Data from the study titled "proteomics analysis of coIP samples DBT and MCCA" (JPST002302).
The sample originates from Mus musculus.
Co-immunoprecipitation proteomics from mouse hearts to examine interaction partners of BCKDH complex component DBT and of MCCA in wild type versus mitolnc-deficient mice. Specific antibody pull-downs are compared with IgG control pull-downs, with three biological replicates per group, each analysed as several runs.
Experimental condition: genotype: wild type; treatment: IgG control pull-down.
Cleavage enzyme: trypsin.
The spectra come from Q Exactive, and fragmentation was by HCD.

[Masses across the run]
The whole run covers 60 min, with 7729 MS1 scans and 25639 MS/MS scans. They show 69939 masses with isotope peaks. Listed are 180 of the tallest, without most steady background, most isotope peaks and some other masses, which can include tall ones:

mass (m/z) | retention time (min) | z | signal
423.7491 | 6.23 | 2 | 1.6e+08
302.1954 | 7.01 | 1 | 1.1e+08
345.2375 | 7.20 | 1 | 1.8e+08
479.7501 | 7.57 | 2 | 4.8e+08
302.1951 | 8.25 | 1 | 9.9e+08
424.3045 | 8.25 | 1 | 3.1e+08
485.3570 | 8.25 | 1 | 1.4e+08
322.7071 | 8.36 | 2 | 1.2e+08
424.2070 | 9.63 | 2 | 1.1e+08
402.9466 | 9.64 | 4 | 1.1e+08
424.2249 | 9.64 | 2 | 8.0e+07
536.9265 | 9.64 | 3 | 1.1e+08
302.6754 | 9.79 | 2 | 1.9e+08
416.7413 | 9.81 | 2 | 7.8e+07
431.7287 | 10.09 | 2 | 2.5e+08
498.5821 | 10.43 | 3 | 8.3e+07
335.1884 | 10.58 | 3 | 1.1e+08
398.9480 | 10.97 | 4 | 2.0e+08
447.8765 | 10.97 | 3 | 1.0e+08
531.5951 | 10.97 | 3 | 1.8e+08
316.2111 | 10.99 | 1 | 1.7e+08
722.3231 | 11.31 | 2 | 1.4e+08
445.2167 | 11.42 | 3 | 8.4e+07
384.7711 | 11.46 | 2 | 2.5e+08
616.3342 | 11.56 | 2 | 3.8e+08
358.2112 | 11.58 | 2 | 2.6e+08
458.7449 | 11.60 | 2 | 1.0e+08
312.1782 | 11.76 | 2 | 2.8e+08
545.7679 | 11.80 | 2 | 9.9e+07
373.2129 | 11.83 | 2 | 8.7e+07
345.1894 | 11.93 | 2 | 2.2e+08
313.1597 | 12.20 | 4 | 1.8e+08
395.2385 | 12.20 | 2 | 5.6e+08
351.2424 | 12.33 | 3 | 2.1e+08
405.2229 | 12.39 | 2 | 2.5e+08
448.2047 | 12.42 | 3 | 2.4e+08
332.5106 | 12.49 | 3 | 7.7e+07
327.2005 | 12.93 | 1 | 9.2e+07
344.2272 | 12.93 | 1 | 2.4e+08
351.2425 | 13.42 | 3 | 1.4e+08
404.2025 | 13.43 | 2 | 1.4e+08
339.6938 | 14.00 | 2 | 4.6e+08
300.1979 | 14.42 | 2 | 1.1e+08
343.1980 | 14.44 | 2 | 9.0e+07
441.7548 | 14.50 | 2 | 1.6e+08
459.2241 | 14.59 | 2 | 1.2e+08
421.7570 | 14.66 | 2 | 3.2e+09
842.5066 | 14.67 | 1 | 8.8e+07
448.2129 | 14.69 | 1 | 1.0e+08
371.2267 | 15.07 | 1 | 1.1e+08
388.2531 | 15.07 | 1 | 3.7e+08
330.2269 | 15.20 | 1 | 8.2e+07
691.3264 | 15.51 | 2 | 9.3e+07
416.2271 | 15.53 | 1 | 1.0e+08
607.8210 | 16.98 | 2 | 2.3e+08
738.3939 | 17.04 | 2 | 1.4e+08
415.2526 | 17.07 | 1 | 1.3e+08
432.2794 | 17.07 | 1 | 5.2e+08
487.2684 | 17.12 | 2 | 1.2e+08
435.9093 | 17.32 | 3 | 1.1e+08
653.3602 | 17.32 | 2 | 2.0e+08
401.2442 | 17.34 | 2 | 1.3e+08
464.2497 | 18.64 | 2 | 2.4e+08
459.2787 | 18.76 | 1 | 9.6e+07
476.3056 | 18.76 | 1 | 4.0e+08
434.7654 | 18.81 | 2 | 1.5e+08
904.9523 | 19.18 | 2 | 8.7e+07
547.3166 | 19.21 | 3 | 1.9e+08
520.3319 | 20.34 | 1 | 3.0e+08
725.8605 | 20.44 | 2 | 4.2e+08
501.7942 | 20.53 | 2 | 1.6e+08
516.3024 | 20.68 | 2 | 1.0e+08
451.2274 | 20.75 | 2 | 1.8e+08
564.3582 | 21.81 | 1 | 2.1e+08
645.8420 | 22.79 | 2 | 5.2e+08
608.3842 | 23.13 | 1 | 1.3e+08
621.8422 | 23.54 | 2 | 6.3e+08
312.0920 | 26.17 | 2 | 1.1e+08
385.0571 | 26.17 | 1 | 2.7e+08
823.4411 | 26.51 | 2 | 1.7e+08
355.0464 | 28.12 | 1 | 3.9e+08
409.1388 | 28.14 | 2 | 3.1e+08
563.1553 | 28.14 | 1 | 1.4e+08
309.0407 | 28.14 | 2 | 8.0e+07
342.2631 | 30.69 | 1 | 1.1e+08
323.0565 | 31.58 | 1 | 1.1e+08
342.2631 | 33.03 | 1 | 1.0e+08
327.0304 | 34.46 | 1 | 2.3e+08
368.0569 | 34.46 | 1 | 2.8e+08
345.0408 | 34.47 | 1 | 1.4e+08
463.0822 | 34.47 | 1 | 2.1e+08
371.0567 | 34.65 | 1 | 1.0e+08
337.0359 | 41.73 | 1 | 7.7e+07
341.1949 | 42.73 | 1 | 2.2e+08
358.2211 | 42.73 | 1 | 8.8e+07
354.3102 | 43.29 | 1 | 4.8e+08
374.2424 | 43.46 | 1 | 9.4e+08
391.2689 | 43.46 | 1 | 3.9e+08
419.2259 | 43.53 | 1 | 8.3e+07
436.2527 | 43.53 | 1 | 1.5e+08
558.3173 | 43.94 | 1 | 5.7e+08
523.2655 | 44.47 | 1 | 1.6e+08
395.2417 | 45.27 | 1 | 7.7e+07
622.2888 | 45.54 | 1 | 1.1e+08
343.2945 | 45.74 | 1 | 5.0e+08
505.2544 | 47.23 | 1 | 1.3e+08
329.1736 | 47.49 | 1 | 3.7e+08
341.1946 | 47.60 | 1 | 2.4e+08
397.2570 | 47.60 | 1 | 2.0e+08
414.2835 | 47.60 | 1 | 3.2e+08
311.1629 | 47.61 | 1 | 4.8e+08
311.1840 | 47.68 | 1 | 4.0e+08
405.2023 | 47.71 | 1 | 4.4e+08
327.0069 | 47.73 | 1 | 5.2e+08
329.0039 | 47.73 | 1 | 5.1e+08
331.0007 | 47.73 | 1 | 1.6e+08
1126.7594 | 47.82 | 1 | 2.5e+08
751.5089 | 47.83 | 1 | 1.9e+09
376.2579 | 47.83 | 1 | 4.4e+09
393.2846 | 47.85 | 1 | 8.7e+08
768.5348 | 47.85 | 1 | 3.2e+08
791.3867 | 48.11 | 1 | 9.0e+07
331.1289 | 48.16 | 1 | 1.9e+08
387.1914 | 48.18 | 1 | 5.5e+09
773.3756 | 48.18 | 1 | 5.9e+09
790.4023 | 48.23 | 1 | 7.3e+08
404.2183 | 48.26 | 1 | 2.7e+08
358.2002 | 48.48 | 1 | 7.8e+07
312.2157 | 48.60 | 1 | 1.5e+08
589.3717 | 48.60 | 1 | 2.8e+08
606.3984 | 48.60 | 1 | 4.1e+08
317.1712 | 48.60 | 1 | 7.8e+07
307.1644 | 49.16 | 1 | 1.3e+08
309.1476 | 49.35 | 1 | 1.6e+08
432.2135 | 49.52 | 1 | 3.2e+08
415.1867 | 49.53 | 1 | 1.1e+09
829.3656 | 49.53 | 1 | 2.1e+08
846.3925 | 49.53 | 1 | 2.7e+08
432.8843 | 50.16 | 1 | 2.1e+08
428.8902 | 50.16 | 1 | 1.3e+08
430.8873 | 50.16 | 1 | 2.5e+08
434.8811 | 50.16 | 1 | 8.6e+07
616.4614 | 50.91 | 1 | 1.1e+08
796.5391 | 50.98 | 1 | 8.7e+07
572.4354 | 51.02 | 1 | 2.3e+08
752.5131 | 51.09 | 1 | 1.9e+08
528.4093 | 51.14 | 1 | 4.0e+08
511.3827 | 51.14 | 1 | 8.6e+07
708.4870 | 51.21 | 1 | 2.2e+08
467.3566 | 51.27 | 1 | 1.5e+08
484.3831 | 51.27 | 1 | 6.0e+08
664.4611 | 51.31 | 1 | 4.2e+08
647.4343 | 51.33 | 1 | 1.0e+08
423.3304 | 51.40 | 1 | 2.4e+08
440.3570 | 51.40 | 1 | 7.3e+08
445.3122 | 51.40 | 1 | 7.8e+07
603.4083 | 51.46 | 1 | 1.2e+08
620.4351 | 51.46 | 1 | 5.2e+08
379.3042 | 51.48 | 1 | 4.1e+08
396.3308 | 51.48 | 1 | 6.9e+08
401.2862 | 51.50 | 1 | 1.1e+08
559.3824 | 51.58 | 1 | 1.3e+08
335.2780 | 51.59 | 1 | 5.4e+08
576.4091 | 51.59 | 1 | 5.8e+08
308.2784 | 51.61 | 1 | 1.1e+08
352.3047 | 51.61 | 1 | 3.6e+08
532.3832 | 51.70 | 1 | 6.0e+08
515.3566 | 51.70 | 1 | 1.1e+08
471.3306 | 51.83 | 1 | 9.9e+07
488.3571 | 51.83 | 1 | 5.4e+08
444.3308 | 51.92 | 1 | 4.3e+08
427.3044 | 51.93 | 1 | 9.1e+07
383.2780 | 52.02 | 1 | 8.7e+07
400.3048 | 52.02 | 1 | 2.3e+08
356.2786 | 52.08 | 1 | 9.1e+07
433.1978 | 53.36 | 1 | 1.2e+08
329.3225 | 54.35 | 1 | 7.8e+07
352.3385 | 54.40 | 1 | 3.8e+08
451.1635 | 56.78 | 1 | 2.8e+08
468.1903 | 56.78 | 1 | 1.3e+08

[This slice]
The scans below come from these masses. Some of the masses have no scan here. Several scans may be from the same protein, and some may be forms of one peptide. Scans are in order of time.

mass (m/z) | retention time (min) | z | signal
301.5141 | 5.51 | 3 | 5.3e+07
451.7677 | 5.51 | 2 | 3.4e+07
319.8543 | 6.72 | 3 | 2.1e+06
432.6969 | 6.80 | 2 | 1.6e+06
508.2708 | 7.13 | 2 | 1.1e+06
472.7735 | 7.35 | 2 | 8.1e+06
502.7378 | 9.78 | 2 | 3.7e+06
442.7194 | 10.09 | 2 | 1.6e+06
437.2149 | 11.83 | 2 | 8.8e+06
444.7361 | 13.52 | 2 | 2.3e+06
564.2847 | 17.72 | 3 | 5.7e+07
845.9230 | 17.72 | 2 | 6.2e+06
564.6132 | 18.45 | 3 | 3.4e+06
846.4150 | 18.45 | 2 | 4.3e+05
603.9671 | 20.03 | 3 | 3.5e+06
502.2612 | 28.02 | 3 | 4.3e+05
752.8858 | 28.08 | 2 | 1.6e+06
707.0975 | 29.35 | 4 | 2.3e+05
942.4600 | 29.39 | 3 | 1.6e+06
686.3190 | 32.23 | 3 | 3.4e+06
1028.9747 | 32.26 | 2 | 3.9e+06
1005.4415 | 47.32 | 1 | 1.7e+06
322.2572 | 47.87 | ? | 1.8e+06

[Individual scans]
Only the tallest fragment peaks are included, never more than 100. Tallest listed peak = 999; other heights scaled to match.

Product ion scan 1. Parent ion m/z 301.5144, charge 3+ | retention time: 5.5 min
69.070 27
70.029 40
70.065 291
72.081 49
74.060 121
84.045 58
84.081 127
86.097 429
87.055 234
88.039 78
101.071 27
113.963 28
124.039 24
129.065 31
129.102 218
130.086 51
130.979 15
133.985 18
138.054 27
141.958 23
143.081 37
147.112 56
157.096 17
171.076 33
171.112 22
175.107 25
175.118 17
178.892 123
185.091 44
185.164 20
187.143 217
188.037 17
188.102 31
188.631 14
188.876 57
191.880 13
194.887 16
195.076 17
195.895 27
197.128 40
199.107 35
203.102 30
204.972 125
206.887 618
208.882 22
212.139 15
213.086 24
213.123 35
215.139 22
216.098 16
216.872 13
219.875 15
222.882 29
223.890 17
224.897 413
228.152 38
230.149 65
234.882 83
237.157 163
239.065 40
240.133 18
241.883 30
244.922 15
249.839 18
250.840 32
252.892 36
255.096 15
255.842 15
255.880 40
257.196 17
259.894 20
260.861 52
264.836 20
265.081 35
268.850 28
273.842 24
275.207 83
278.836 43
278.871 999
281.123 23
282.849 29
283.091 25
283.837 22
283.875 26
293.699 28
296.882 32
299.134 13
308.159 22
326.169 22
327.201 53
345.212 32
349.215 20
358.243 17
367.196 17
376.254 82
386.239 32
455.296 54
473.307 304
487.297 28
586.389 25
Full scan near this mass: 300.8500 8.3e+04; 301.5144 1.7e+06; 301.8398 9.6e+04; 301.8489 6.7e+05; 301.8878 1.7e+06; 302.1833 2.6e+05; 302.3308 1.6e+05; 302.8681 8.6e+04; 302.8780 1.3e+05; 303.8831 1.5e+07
Peak identities:
m/z 147.11: y1+ +K
m/z 74.06: y1++
m/z 275.21: y2+ +K
m/z 376.25: y3+ +T
m/z 188.63: y3++
m/z 473.31: y4+ +P
m/z 237.16: y4++
m/z 586.39: y5+ +I
m/z 293.70: y5++
m/z 216.10: b2+ +NT
m/z 129.10: y1-H2O+
m/z 130.09: y1-NH3+
m/z 257.20: y2-H2O+
m/z 358.24: y3-H2O+
m/z 455.30: y4-H2O+
m/z 228.15: y4-H2O++
m/z 299.13: b3-H2O+
m/z 87.06: a1+
m/z 188.10: a2+
m/z 327.20: internal PTK
m/z 70.07: immonium P
m/z 84.08: immonium K-NH3
m/z 86.10: immonium L/I
Suggested sequence: NTTIPTKK
Match confidence: high, 99%
Other candidates: none
Source protein: Stress-70 protein, mitochondrial (Hspa9, P38647)

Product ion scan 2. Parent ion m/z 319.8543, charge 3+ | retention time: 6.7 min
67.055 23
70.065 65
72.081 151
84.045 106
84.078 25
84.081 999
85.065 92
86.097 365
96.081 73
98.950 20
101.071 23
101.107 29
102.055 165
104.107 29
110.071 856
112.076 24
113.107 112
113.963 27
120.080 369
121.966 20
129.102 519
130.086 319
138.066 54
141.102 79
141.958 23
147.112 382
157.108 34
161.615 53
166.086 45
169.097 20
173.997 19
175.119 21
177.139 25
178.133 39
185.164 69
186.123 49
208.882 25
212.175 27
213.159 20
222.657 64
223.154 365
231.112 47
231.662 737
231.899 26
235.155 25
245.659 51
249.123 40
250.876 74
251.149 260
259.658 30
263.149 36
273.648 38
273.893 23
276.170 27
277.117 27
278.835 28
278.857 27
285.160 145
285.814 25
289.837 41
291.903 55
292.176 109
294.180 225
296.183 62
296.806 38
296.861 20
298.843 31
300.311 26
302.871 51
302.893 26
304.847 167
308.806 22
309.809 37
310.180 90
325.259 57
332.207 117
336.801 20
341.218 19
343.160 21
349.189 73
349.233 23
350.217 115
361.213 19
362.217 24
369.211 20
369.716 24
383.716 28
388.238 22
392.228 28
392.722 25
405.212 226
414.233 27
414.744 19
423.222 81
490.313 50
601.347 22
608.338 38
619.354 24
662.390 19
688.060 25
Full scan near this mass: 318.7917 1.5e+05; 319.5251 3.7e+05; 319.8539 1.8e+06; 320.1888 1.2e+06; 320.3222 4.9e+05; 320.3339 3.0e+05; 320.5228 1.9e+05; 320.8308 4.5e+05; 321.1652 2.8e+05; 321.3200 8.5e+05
Peak identities:
m/z 147.11: y1+ +K
m/z 294.18: y2+ +F
m/z 423.22: y3+ +E
m/z 608.34: y4+ +K(cam)
m/z 251.15: b2+ +HI
m/z 350.22: b3+ +V
m/z 129.10: y1-H2O+
m/z 130.09: y1-NH3+
m/z 276.17: y2-H2O+
m/z 405.21: y3-H2O+
m/z 332.21: b3-H2O+
m/z 259.66: b4-NH3++
m/z 223.15: a2+
m/z 185.16: internal IV-CO
m/z 213.16: internal IV
m/z 249.12: internal EF-CO
m/z 277.12: internal EF
m/z 414.23: internal VK(cam)E
m/z 72.08: immonium V
m/z 84.05: immonium E-H2O
m/z 84.08: immonium K-NH3
m/z 86.10: immonium L/I
m/z 101.11: immonium K
m/z 102.06: immonium E
m/z 110.07: immonium H
m/z 120.08: immonium F
Suggested sequence: HIVK(cam)EFK
Match confidence: medium, 75%
Other candidates: none
Source protein: Stress-70 protein, mitochondrial (Hspa9, P38647), if the peptide is right

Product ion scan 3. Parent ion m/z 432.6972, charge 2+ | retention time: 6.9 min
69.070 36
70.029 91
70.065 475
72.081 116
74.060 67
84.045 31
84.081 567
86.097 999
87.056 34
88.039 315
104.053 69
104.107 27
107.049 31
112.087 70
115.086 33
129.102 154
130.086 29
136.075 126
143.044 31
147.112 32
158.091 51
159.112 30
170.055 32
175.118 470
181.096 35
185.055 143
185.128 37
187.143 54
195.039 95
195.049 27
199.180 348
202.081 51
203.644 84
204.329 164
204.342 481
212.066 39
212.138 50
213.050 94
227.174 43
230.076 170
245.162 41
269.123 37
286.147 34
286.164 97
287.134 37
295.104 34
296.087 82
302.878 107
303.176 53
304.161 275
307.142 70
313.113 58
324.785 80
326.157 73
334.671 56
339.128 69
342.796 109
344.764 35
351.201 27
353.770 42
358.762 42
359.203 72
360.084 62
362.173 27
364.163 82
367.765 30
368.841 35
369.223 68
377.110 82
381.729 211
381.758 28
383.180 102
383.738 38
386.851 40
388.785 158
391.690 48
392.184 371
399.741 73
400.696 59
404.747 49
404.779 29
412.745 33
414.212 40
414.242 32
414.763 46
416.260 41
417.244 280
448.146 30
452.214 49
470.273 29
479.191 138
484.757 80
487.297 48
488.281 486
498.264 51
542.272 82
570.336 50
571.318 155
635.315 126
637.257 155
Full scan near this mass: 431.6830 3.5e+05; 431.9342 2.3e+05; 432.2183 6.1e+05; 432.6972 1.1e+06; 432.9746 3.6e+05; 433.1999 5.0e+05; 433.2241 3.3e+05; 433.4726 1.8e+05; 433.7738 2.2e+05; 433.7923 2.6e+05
Peak identities:
m/z 175.12: y1+ +R
m/z 304.16: y2+ +Q(deam)
m/z 417.24: y3+ +L
m/z 488.28: y4+ +A
m/z 635.32: y5+ +M(ox)
m/z 230.08: b2+ +DN
m/z 377.11: b3+ +M(ox)
m/z 448.15: b4+ +A
m/z 158.09: y1-NH3+
m/z 286.15: y2-H2O+
m/z 287.13: y2-NH3+
m/z 470.27: y4-H2O+
m/z 571.32: y5-CH4SO+
m/z 212.07: b2-H2O+
m/z 213.05: b2-NH3+
m/z 313.11: b3-CH4SO+
m/z 360.08: b3-NH3+
m/z 88.04: a1+
m/z 202.08: a2+
m/z 400.70: precursor-CH4SO++
m/z 86.10: immonium L/I
m/z 87.06: immonium N
m/z 104.05: immonium M
m/z 112.09: immonium R-NH3
Suggested sequence: DNM(ox)ALQ(deam)R
Match confidence: high, 99%
Other candidates: none
Source protein: Stress-70 protein, mitochondrial (Hspa9, P38647)

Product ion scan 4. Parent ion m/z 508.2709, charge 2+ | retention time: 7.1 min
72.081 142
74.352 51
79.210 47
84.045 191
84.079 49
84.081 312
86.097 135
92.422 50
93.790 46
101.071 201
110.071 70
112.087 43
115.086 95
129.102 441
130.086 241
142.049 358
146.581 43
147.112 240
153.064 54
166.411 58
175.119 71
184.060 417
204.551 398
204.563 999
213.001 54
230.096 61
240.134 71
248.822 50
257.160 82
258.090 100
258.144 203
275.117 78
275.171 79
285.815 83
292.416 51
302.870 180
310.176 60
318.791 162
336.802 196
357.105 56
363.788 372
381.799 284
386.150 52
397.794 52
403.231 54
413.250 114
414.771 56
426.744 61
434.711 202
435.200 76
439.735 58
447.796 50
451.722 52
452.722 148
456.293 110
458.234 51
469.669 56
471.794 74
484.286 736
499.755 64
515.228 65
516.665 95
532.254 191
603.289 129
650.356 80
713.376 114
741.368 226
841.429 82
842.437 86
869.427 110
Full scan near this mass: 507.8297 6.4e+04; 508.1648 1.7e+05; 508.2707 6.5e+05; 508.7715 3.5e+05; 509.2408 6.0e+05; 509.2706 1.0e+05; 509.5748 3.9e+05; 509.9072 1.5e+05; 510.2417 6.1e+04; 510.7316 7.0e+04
Peak identities:
m/z 147.11: y1+ +K
m/z 275.17: y2+ +Q
m/z 435.20: y3+ +C(cam)
m/z 532.25: y4+ +P
m/z 603.29: y5+ +A
m/z 413.25: b3+ +(ac)-RTI
m/z 484.29: b4+ +A
m/z 741.37: b6+ +PC(cam)
m/z 869.43: b7+ +Q
m/z 129.10: y1-H2O+
m/z 130.09: y1-NH3+
m/z 257.16: y2-H2O+
m/z 258.14: y2-NH3+
m/z 515.23: y4-NH3+
m/z 456.29: a4+
m/z 713.38: a6+
m/z 841.43: a7+
m/z 499.76: precursor-NH3++
m/z 386.15: internal PC(cam)Q
m/z 84.05: immonium Q-NH3
m/z 84.08: immonium K-NH3
m/z 86.10: immonium L/I
m/z 101.07: immonium Q
m/z 112.09: immonium R-NH3
m/z 842.44: a7+ isotope
Suggested sequence: (ac)-RTIAPC(cam)QK
Match confidence: medium, 80%
Other candidates: none
Source protein: Stress-70 protein, mitochondrial (Hspa9, P38647), if the peptide is right

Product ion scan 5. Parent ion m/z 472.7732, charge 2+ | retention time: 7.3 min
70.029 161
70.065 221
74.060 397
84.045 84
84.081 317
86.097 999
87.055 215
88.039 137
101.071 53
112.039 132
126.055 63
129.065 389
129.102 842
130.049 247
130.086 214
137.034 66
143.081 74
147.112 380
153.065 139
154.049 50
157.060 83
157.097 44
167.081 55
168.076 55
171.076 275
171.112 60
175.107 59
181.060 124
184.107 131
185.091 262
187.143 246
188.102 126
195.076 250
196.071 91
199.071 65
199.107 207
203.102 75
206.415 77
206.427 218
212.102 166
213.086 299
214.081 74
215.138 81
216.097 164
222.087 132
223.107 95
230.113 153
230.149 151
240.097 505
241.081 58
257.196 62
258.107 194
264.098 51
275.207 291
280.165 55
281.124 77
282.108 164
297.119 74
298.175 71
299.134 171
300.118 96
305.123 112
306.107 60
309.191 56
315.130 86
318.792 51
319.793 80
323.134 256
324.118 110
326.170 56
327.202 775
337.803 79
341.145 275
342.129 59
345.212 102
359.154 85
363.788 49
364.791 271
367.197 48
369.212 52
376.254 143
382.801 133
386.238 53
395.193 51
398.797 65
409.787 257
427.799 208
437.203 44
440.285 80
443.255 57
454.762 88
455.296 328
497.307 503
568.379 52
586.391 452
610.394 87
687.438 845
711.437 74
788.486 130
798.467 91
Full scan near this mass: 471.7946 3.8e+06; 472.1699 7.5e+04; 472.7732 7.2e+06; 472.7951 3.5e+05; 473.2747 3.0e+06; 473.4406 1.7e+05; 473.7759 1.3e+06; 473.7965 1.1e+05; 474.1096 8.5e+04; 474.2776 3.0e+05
Compared with scan 1, this peptide measures about 42.01 Da heavier. Recurring here: scan 1's y1+, y2+, y3+ and y5+. Moved by the same mass: scan 1's b2+ to 258.11.
Peak identities:
m/z 147.11: y1+ +K
m/z 275.21: y2+ +K
m/z 376.25: y3+ +T
m/z 586.39: y5+ +IP
m/z 687.44: y6+ +T
m/z 788.49: y7+ +T
m/z 157.06: b1+ +(ac)-N
m/z 258.11: b2+ +T
m/z 359.15: b3+ +T
m/z 129.10: y1-H2O+
m/z 130.09: y1-NH3+
m/z 257.20: y2-H2O+
m/z 455.30: y4-H2O+
m/z 568.38: y5-H2O+
m/z 240.10: b2-H2O+
m/z 241.08: b2-NH3+
m/z 341.15: b3-H2O+
m/z 342.13: b3-NH3+
m/z 129.07: a1+
m/z 230.11: a2+
m/z 309.19: internal PTK-H2O
m/z 327.20: internal PTK
m/z 440.29: internal IPTK
m/z 70.07: immonium P
m/z 74.06: immonium T
m/z 84.08: immonium K-NH3
m/z 86.10: immonium L/I
m/z 87.06: immonium N
Suggested sequence: (ac)-NTTIPTKK
Match confidence: fairly high, 90%
Other candidates: none
Source protein: Stress-70 protein, mitochondrial (Hspa9, P38647)

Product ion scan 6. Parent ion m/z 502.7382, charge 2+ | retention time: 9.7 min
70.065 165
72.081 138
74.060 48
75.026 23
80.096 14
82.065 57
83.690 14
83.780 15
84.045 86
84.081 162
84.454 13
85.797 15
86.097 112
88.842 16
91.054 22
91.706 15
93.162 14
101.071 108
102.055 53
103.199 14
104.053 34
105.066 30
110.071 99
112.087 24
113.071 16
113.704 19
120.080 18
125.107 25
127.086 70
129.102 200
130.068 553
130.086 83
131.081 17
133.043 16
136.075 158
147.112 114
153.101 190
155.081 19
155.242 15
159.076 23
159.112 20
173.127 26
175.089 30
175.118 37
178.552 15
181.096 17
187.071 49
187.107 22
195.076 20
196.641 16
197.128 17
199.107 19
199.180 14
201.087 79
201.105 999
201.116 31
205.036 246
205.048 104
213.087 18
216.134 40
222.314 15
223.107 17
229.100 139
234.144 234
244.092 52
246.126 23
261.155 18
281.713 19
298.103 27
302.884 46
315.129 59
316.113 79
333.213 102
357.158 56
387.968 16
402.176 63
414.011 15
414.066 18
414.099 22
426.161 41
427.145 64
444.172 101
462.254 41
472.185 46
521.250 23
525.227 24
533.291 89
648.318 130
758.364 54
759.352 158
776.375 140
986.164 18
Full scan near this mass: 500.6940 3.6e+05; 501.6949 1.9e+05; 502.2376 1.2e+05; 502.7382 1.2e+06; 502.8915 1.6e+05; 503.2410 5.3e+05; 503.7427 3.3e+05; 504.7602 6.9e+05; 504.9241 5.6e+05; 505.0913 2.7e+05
Peak identities:
m/z 147.11: y1+ +K
m/z 234.14: y2+ +S
m/z 333.21: y3+ +V
m/z 462.25: y4+ +E
m/z 533.29: y5+ +A
m/z 648.32: y6+ +D
m/z 776.38: y7+ +Q
m/z 229.10: b2+ +(+26)-AM
m/z 357.16: b3+ +Q
m/z 472.19: b4+ +D
m/z 129.10: y1-H2O+
m/z 130.09: y1-NH3+
m/z 216.13: y2-H2O+
m/z 758.36: y7-H2O+
m/z 759.35: y7-NH3+
m/z 70.07: a1+
m/z 201.11: a2+
m/z 159.08: internal DA-CO
m/z 159.11: internal VS-CO
m/z 187.07: internal DA
m/z 187.11: internal VS
m/z 201.09: internal AE
m/z 244.09: internal QD
m/z 298.10: internal DAE-H2O
m/z 315.13: internal QDA
m/z 316.11: internal DAE
m/z 444.17: internal QDAE
m/z 72.08: immonium V
m/z 84.05: immonium E-H2O
m/z 84.08: immonium K-NH3
m/z 101.07: immonium Q
m/z 102.06: immonium E
m/z 104.05: immonium M
Suggested sequence: (+26)-AMQDAEVSK
Match confidence: fairly high, 85%
Other candidates: none
Source protein: Stress-70 protein, mitochondrial (Hspa9, P38647)

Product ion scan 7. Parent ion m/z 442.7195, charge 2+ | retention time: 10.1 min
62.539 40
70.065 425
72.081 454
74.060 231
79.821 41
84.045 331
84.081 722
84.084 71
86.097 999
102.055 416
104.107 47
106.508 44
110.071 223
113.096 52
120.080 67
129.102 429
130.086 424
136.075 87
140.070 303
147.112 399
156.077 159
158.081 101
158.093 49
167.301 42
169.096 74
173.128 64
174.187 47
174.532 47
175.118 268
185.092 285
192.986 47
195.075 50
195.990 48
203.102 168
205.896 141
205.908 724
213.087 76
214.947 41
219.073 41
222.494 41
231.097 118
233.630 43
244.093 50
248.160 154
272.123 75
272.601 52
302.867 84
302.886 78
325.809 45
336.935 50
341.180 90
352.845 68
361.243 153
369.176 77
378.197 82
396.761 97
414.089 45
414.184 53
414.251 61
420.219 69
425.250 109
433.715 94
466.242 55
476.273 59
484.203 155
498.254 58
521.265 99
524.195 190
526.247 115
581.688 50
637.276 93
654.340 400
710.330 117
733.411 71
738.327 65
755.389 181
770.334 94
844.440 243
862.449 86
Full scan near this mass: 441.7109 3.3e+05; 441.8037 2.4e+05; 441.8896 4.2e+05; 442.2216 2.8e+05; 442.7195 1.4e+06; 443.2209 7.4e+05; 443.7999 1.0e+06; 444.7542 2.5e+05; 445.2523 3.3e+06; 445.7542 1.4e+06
Peak identities:
m/z 147.11: y1+ +K
m/z 248.16: y2+ +T
m/z 361.24: y3+ +L
m/z 498.25: y4+ +D(na)
m/z 654.34: y6+ +GV
m/z 755.39: y7+ +T
m/z 378.20: y7++
m/z 231.10: b2+ +ET
m/z 524.20: b5+ +GVD(na)
m/z 637.28: b6+ +L
m/z 738.33: b7+ +T
m/z 129.10: y1-H2O+
m/z 130.09: y1-NH3+
m/z 213.09: b2-H2O+
m/z 369.18: b4-H2O+
m/z 102.06: a1+
m/z 203.10: a2+
m/z 710.33: a7+
m/z 433.72: precursor-H2O++
m/z 72.08: immonium V
m/z 74.06: immonium T
m/z 84.05: immonium E-H2O
m/z 84.08: immonium K-NH3
m/z 86.10: immonium L/I
Suggested sequence: ETGVDLTK + a sodium ion in place of a proton (+21.982 Da) (site open)
Match confidence: fairly high, 90%
Other candidates: none
Source protein: Stress-70 protein, mitochondrial (Hspa9, P38647)

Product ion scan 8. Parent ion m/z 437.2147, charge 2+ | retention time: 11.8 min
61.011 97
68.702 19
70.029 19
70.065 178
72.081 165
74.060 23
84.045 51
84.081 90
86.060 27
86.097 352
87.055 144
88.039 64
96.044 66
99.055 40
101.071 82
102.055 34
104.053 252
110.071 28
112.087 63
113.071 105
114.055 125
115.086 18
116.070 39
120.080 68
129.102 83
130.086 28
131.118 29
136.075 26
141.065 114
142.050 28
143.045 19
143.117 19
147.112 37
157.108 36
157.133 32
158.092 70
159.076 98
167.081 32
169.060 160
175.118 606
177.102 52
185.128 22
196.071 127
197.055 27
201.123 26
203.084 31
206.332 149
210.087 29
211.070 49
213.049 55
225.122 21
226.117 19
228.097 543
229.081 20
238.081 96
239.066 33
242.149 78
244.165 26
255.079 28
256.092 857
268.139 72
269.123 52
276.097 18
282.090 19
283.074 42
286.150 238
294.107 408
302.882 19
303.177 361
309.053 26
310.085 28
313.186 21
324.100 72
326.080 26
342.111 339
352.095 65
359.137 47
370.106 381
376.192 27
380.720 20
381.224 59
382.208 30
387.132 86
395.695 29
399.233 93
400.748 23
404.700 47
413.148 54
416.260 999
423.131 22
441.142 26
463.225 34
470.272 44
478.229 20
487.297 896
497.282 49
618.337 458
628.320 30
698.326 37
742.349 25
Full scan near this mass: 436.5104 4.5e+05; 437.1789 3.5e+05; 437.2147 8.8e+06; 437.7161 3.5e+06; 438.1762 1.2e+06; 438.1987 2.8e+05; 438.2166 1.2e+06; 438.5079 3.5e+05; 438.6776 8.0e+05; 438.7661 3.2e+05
Peak identities:
m/z 175.12: y1+ +R
m/z 303.18: y2+ +Q
m/z 416.26: y3+ +L
m/z 487.30: y4+ +A
m/z 618.34: y5+ +M
m/z 142.05: b1+ +(+26)-D
m/z 256.09: b2+ +N
m/z 387.13: b3+ +M
m/z 157.11: y1-H2O+
m/z 158.09: y1-NH3+
m/z 286.15: y2-NH3+
m/z 399.23: y3-NH3+
m/z 470.27: y4-NH3+
m/z 238.08: b2-H2O+
m/z 239.07: b2-NH3+
m/z 370.11: b3-NH3+
m/z 441.14: b4-NH3+
m/z 114.06: a1+
m/z 228.10: a2+
m/z 359.14: a3+
m/z 157.13: internal AL-CO
m/z 185.13: internal AL
m/z 203.08: internal MA
m/z 242.15: internal LQ
m/z 313.19: internal ALQ
m/z 84.05: immonium Q-NH3
m/z 86.10: immonium L/I
m/z 87.06: immonium N
m/z 88.04: immonium D
m/z 101.07: immonium Q
m/z 104.05: immonium M
m/z 112.09: immonium R-NH3
Suggested sequence: (+26)-DNMALQR
Match confidence: fairly high, 85%
Other candidates: none
Source protein: Stress-70 protein, mitochondrial (Hspa9, P38647)

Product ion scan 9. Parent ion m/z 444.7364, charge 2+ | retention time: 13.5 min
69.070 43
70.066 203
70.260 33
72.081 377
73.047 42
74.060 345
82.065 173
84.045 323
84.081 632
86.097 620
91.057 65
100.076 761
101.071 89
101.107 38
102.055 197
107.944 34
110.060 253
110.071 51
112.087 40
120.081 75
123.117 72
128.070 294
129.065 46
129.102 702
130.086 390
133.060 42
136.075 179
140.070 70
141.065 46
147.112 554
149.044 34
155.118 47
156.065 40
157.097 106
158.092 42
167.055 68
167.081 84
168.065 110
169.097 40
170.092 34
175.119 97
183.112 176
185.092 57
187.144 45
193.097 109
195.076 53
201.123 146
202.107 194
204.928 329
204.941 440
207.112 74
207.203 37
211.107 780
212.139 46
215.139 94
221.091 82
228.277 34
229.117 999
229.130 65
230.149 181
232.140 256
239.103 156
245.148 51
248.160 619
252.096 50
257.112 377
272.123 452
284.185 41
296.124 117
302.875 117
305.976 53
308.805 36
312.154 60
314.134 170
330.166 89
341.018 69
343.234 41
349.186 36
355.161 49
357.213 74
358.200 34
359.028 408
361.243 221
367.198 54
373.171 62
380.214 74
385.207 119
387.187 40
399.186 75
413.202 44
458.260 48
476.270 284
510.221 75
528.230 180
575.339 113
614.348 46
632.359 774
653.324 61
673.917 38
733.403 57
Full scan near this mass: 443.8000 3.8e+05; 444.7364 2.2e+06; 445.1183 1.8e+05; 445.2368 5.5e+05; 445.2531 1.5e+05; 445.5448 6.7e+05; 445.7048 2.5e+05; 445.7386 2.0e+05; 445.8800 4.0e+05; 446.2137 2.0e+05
Relative to scan 7, the neutral mass is about 4.03 Da heavier. Recurring here: scan 7's y1+, y2+ and y3+. Moved by the same mass: scan 7's b5+ to 528.23.
Peak identities:
m/z 147.11: y1+ +K
m/z 248.16: y2+ +T
m/z 361.24: y3+ +L
m/z 476.27: y4+ +D
m/z 575.34: y5+ +V
m/z 632.36: y6+ +G
m/z 733.40: y7+ +T
m/z 156.07: b1+ +(+26)-E
m/z 257.11: b2+ +T
m/z 314.13: b3+ +G
m/z 413.20: b4+ +V
m/z 528.23: b5+ +D
m/z 129.10: y1-H2O+
m/z 130.09: y1-NH3+
m/z 230.15: y2-H2O+
m/z 343.23: y3-H2O+
m/z 458.26: y4-H2O+
m/z 614.35: y6-H2O+
m/z 358.20: y7-H2O++
m/z 239.10: b2-H2O+
m/z 296.12: b3-H2O+
m/z 510.22: b5-H2O+
m/z 128.07: a1+
m/z 229.12: a2+
m/z 385.21: a4+
m/z 272.12: internal GVD
m/z 312.15: internal DLT-H2O
m/z 330.17: internal DLT
m/z 373.17: internal TGVD
m/z 72.08: immonium V
m/z 74.06: immonium T
m/z 84.05: immonium E-H2O
m/z 84.08: immonium K-NH3
m/z 86.10: immonium L/I
m/z 101.11: immonium K
m/z 102.06: immonium E
Suggested sequence: (+26)-ETGVDLTK
Match confidence: fairly high, 90%
Other candidates: none
Source protein: Stress-70 protein, mitochondrial (Hspa9, P38647)

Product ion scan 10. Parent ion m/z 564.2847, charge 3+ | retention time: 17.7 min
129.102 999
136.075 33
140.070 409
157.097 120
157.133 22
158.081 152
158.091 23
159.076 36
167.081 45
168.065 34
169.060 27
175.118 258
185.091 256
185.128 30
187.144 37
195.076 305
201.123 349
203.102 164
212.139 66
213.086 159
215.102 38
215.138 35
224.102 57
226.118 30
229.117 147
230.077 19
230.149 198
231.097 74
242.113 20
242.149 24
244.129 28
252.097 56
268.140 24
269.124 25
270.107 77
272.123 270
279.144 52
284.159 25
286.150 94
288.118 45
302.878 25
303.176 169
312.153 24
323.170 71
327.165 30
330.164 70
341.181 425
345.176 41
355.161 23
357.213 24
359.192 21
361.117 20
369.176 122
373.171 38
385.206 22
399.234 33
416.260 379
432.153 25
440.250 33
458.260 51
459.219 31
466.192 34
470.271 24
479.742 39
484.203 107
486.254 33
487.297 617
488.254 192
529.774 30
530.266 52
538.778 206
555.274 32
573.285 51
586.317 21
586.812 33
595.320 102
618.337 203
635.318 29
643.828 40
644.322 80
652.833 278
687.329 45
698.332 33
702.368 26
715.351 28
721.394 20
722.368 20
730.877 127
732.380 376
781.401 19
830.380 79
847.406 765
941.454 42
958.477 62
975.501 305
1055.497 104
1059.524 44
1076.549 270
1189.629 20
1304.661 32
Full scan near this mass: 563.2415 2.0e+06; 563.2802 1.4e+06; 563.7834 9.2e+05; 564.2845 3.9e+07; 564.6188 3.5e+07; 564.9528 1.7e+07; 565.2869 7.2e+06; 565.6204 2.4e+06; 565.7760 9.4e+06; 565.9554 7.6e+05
Compared with scan 7, the neutral mass is about 806.41 Da heavier. Shared peaks include that scan's b2+. Moved by the same mass, divided by the ion's charge: scan 7's y4+ to 1304.66 (y11+ here), y7++ to 781.40 (y14++ here).
Peak identities:
m/z 175.12: y1+ +R
m/z 303.18: y2+ +Q
m/z 416.26: y3+ +L
m/z 487.30: y4+ +A
m/z 618.34: y5+ +M
m/z 732.38: y6+ +N
m/z 847.41: y7+ +D
m/z 975.50: y8+ +K
m/z 488.25: y8++
m/z 1076.55: y9+ +T
m/z 538.78: y9++
m/z 1189.63: y10+ +L
m/z 595.32: y10++
m/z 1304.66: y11+ +D
m/z 652.83: y11++
m/z 702.37: y12++ +V
m/z 730.88: y13++ +G
m/z 781.40: y14++ +T
m/z 231.10: b2+ +ET
m/z 288.12: b3+ +G
m/z 158.09: y1-NH3+
m/z 286.15: y2-NH3+
m/z 399.23: y3-NH3+
m/z 470.27: y4-NH3+
m/z 715.35: y6-NH3+
m/z 830.38: y7-NH3+
m/z 958.48: y8-NH3+
m/z 479.74: y8-NH3++
m/z 1059.52: y9-NH3+
m/z 529.77: y9-H2O++
m/z 530.27: y9-NH3++
m/z 586.32: y10-H2O++
m/z 586.81: y10-NH3++
m/z 643.83: y11-H2O++
m/z 644.32: y11-NH3++
m/z 722.37: y13-NH3++
m/z 213.09: b2-H2O+
m/z 270.11: b3-H2O+
m/z 369.18: b4-H2O+
m/z 484.20: b5-H2O+
m/z 698.33: b7-H2O+
m/z 941.45: b9-H2O+
m/z 1055.50: b10-H2O+
m/z 203.10: a2+
m/z 129.10: internal GV-CO
m/z 157.10: internal GV
m/z 157.13: internal AL-CO
m/z 159.08: internal TG
m/z 185.13: internal AL
m/z 187.14: internal LT-CO
m/z 201.12: internal DL-CO
m/z 212.14: internal TK-H2O
m/z 215.10: internal VD
m/z 215.14: internal LT
m/z 229.12: internal DL
m/z 230.08: internal DN
m/z 230.15: internal TK
m/z 242.15: internal LQ
m/z 244.13: internal KD
m/z 272.12: internal GVD
m/z 312.15: internal DLT-H2O
m/z 327.17: internal TKD-H2O
m/z 330.16: internal DLT
m/z 345.18: internal TKD
m/z 361.12: internal DNM
m/z 373.17: internal TGVD
m/z 385.21: internal GVDL
m/z 432.15: internal DNMA
m/z 458.26: internal DLTK
m/z 459.22: internal TKDN
Suggested sequence: ETGVDLTKDNMALQR
Match confidence: high, 99%
Other candidates: none
Source protein: Stress-70 protein, mitochondrial (Hspa9, P38647)

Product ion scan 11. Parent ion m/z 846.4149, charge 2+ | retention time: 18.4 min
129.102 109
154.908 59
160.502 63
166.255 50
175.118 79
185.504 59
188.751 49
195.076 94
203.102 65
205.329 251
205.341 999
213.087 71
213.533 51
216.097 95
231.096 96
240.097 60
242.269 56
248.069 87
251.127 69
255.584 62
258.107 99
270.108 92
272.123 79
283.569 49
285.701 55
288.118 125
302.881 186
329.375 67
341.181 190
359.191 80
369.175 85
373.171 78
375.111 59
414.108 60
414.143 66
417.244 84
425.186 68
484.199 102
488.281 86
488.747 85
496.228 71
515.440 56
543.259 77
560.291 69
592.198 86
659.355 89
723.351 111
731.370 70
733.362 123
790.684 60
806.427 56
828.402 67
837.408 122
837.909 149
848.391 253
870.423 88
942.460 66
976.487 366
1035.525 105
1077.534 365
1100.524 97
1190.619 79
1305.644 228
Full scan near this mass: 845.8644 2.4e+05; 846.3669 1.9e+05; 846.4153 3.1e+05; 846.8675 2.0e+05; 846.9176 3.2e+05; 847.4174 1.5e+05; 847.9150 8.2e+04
Against scan 10, the neutral mass is about 0.98 Da heavier. Shared peaks include scan 10's b2+, b3+ and y1+. Moved by the same mass: that scan's y3+ to 417.24, y4+ to 488.28, y6+ to 733.36, y7+ to 848.39, y8+ to 976.49.
Peak identities:
m/z 175.12: y1+ +R
m/z 417.24: y3+ +LQ(deam)
m/z 488.28: y4+ +A
m/z 733.36: y6+ +NM
m/z 848.39: y7+ +D
m/z 976.49: y8+ +K
m/z 488.75: y8++
m/z 1077.53: y9+ +T
m/z 1190.62: y10+ +L
m/z 1305.64: y11+ +D
m/z 731.37: y13++ +GV
m/z 231.10: b2+ +ET
m/z 288.12: b3+ +G
m/z 213.09: b2-H2O+
m/z 270.11: b3-H2O+
m/z 369.18: b4-H2O+
m/z 484.20: b5-H2O+
m/z 203.10: a2+
m/z 837.41: precursor-H2O++
m/z 837.91: precursor-NH3++
m/z 272.12: internal GVD
m/z 373.17: internal TGVD
Suggested sequence: ETGVDLTKDNMALQ(deam)R
Match confidence: fairly high, 95%
Other candidates: none
Source protein: Stress-70 protein, mitochondrial (Hspa9, P38647)

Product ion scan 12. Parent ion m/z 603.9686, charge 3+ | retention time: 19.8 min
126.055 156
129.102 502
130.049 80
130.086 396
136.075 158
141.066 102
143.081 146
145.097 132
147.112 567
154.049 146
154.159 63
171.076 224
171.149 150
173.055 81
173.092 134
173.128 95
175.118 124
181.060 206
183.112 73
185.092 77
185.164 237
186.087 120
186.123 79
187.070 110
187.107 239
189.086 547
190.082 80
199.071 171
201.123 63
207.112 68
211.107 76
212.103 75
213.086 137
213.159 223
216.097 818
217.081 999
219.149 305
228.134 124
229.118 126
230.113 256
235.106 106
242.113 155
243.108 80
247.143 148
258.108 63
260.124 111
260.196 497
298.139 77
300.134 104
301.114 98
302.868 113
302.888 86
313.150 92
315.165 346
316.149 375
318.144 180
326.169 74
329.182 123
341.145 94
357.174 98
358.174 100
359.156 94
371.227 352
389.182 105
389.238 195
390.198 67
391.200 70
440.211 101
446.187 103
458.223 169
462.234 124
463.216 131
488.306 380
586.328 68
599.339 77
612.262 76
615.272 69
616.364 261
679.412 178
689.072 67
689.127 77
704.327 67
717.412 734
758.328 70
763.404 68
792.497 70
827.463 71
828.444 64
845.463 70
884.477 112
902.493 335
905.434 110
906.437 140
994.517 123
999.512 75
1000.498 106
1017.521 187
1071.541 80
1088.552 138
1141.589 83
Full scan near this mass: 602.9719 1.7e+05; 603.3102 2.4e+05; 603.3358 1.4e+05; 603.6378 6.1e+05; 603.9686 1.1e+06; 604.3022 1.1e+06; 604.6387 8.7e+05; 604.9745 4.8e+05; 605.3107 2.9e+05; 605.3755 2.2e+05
Peak identities:
m/z 147.11: y1+ +K
m/z 260.20: y2+ +I
m/z 389.24: y3+ +E
m/z 488.31: y4+ +V
m/z 616.36: y5+ +Q
m/z 717.41: y6+ +T
m/z 845.46: y7+ +Q
m/z 902.49: y8+ +G
m/z 1017.52: y9+ +D
m/z 1088.55: y10+ +A
m/z 217.08: b2+ +SQ(deam)
m/z 316.15: b3+ +V
m/z 463.22: b4+ +F
m/z 129.10: y1-H2O+
m/z 130.09: y1-NH3+
m/z 371.23: y3-H2O+
m/z 599.34: y5-NH3+
m/z 827.46: y7-H2O+
m/z 828.44: y7-NH3+
m/z 884.48: y8-H2O+
m/z 999.51: y9-H2O+
m/z 1000.50: y9-NH3+
m/z 1141.59: y11-H2O+
m/z 199.07: b2-H2O+
m/z 298.14: b3-H2O+
m/z 446.19: b4-NH3+
m/z 704.33: b7-H2O+
m/z 189.09: a2+
m/z 143.08: internal AA
m/z 145.10: internal TA-CO
m/z 173.06: internal DG
m/z 173.09: internal TA
m/z 186.09: internal GQ
m/z 187.07: internal AD
m/z 201.12: internal Q(deam)V-CO
m/z 207.11: internal FS-CO
m/z 212.10: internal QT-H2O
m/z 219.15: internal VF-CO
m/z 228.13: internal QV
m/z 229.12: internal Q(deam)V
m/z 230.11: internal QT
m/z 235.11: internal FS
m/z 242.11: internal STA-H2O
m/z 247.14: internal VF
m/z 258.11: internal AAD
m/z 260.12: internal STA
m/z 301.11: internal DGQ
m/z 329.18: internal TQV
m/z 357.17: internal QVE
m/z 359.16: internal TAAD
m/z 458.22: internal TQVE
Suggested sequence: SQ(deam)VFSTAADGQTQVEIK
Match confidence: medium, 65%
Other candidates: SQVFSTAADGQTQVEIK picked at isotope +1 - very low, 30%
Source protein: Stress-70 protein, mitochondrial (Hspa9, P38647)

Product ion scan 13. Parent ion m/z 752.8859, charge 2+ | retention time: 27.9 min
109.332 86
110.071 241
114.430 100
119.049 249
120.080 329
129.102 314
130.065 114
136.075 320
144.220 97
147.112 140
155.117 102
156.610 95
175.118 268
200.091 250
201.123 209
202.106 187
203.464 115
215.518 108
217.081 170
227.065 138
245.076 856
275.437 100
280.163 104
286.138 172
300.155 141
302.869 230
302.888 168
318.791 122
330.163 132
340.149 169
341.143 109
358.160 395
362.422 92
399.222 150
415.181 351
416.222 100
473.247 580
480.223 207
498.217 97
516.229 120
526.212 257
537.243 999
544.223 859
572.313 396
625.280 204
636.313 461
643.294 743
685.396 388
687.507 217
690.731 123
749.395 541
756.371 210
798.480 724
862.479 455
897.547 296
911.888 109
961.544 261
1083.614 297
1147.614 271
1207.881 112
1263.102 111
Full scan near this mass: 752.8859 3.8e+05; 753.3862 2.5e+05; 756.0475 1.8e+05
Peak identities:
m/z 175.12: y1+ +R
m/z 480.22: y4+ +GM(ox)T
m/z 537.24: y5+ +G
m/z 636.31: y6+ +V
m/z 749.40: y7+ +L
m/z 862.48: y8+ +I
m/z 961.54: y9+ +V
m/z 1147.61: y11+ +GE
m/z 245.08: b2+ +(ac)-SD
m/z 358.16: b3+ +I
m/z 415.18: b4+ +G
m/z 544.22: b5+ +E
m/z 643.29: b6+ +V
m/z 756.37: b7+ +I
m/z 416.22: y4-CH4SO+
m/z 473.25: y5-CH4SO+
m/z 572.31: y6-CH4SO+
m/z 685.40: y7-CH4SO+
m/z 798.48: y8-CH4SO+
m/z 897.55: y9-CH4SO+
m/z 1083.61: y11-CH4SO+
m/z 227.07: b2-H2O+
m/z 340.15: b3-H2O+
m/z 526.21: b5-H2O+
m/z 625.28: b6-H2O+
m/z 217.08: a2+
m/z 330.16: a3+
m/z 516.23: a5+
m/z 286.14: internal DIG
m/z 300.16: internal IGE
m/z 399.22: internal IGEV
Suggested sequence: (ac)-SDIGEVILVGGM(ox)TR
Match confidence: fairly high, 85%
Other candidates: none
Source protein: Stress-70 protein, mitochondrial (Hspa9, P38647)

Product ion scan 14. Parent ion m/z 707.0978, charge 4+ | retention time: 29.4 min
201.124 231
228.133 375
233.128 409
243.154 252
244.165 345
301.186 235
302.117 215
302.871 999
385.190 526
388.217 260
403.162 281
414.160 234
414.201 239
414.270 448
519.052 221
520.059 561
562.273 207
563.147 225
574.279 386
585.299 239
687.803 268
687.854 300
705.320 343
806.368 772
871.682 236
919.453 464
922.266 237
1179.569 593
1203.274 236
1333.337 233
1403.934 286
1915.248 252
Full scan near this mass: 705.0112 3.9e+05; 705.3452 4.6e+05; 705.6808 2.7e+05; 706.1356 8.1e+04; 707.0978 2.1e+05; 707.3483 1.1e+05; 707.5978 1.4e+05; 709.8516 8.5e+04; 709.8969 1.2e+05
Peak identities:
m/z 244.17: y2+ +PK
m/z 301.19: y3+ +G
m/z 388.22: y4+ +S
m/z 574.28: y6+ +DA
m/z 705.32: y7+ +M
m/z 806.37: y8+ +T
m/z 919.45: y9+ +L
m/z 1179.57: y11+ +PY
m/z 403.16: internal C(cam)EL
Suggested sequence: AKC(cam)ELSSSVQTDINLPYLTMDASGPK
Match confidence: fairly high, 90%
Other candidates: none
Source protein: Stress-70 protein, mitochondrial (Hspa9, P38647)

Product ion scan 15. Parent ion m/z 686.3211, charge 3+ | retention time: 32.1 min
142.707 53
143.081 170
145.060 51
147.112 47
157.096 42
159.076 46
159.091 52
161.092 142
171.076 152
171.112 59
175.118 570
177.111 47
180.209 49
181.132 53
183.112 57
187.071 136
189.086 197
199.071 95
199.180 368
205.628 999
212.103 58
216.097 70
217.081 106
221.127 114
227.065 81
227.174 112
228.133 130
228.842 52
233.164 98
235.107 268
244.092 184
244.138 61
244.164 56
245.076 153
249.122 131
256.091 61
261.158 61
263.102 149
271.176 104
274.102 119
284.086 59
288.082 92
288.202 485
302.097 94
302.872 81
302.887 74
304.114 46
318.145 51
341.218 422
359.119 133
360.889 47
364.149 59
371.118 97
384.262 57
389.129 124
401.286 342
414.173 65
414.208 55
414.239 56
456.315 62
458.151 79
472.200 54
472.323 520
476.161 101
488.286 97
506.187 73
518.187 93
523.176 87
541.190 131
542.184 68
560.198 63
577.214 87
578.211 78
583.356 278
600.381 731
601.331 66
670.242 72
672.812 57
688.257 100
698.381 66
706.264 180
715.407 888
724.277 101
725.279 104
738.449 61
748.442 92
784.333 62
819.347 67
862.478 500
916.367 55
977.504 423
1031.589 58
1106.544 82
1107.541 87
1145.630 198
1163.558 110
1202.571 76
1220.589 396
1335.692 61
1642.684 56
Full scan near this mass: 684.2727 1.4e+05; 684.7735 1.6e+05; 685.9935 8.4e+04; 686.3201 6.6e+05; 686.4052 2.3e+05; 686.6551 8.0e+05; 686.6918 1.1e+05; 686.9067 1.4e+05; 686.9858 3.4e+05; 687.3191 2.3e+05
Peak identities:
m/z 175.12: y1+ +R
m/z 288.20: y2+ +L
m/z 401.29: y3+ +L
m/z 472.32: y4+ +A
m/z 600.38: y5+ +Q
m/z 715.41: y6+ +D
m/z 862.48: y7+ +F
m/z 977.50: y8+ +D
m/z 1106.54: y9+ +E
m/z 1163.56: y10+ +G
m/z 1220.59: y11+ +G
m/z 189.09: b2+ +ST
m/z 304.11: b3+ +N(deam)
m/z 476.16: b5+ +GD
m/z 577.21: b6+ +T
m/z 724.28: b7+ +F
m/z 271.18: y2-NH3+
m/z 384.26: y3-NH3+
m/z 583.36: y5-NH3+
m/z 698.38: y6-NH3+
m/z 1202.57: y11-H2O+
m/z 171.08: b2-H2O+
m/z 458.15: b5-H2O+
m/z 706.26: b7-H2O+
m/z 819.35: b8-H2O+
m/z 161.09: a2+
m/z 159.08: internal GE-CO
m/z 171.11: internal LG
m/z 187.07: internal GE
m/z 199.07: internal TN(deam)-H2O
m/z 199.18: internal LL-CO
m/z 216.10: internal DQ-CO
m/z 217.08: internal TN(deam)
m/z 221.13: internal TF-CO
m/z 227.07: internal ED-H2O
m/z 227.17: internal LL
m/z 228.13: internal LGG
m/z 233.16: internal FL-CO
m/z 235.11: internal DF-CO
m/z 244.09: internal DQ
m/z 245.08: internal ED
m/z 249.12: internal TF
m/z 256.09: internal TN(deam)G-H2O
m/z 261.16: internal FL
m/z 263.10: internal DF
m/z 274.10: internal TN(deam)G
m/z 284.09: internal GED-H2O
m/z 288.08: internal N(deam)GD
m/z 302.10: internal GED
m/z 359.12: internal GGED
m/z 364.15: internal DTF
m/z 389.13: internal TN(deam)GD
m/z 506.19: internal DFDQ
m/z 1107.54: y9+ isotope
Suggested sequence: STN(deam)GDTFLGGEDFDQALLR
Match confidence: high, 98%
Other candidates: none
Source protein: Stress-70 protein, mitochondrial (Hspa9, P38647)

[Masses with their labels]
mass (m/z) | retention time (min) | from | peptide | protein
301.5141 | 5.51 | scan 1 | NTTIPTKK | Hspa9
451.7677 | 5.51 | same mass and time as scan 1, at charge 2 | NTTIPTKK | Hspa9
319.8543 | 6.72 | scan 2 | HIVK(cam)EFK (uncertain) | Hspa9, if the peptide is right
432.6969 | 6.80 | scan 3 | DNM(ox)ALQ(deam)R | Hspa9
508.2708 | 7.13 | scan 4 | (ac)-RTIAPC(cam)QK (uncertain) | Hspa9, if the peptide is right
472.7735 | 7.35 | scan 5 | (ac)-NTTIPTKK | Hspa9
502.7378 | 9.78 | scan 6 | (+26)-AMQDAEVSK | Hspa9
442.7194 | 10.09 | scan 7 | ETGVDLTK plus a sodium ion in place of a proton (+21.982 Da), site not determined | Hspa9
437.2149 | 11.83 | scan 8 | (+26)-DNMALQR | Hspa9
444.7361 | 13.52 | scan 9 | (+26)-ETGVDLTK | Hspa9
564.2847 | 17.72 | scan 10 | ETGVDLTKDNMALQR | Hspa9
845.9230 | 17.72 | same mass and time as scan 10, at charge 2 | ETGVDLTKDNMALQR | Hspa9
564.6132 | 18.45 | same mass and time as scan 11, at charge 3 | ETGVDLTKDNMALQ(deam)R | Hspa9
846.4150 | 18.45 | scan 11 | ETGVDLTKDNMALQ(deam)R | Hspa9
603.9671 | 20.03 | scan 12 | SQ(deam)VFSTAADGQTQVEIK (uncertain) | Hspa9
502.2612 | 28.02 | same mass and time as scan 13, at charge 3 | (ac)-SDIGEVILVGGM(ox)TR | Hspa9
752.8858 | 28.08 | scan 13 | (ac)-SDIGEVILVGGM(ox)TR | Hspa9
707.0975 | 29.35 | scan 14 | AKC(cam)ELSSSVQTDINLPYLTMDASGPK | Hspa9
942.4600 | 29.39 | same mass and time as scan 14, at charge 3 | AKC(cam)ELSSSVQTDINLPYLTMDASGPK | Hspa9
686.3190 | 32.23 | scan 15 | STN(deam)GDTFLGGEDFDQALLR | Hspa9
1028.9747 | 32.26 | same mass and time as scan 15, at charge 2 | STN(deam)GDTFLGGEDFDQALLR | Hspa9
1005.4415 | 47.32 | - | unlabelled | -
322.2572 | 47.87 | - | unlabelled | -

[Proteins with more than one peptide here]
- Scans 1, 3, 5, 6, 7, 8, 9, 10, 11, 12, 13, 14 and 15: 9 peptides of Stress-70 protein, mitochondrial (Hspa9, P38647). These scans cover residues 266-284, 293-307, 315-340, 369-391 and 461-485 of its 679 residues. Scans 2 and 4 may belong here too.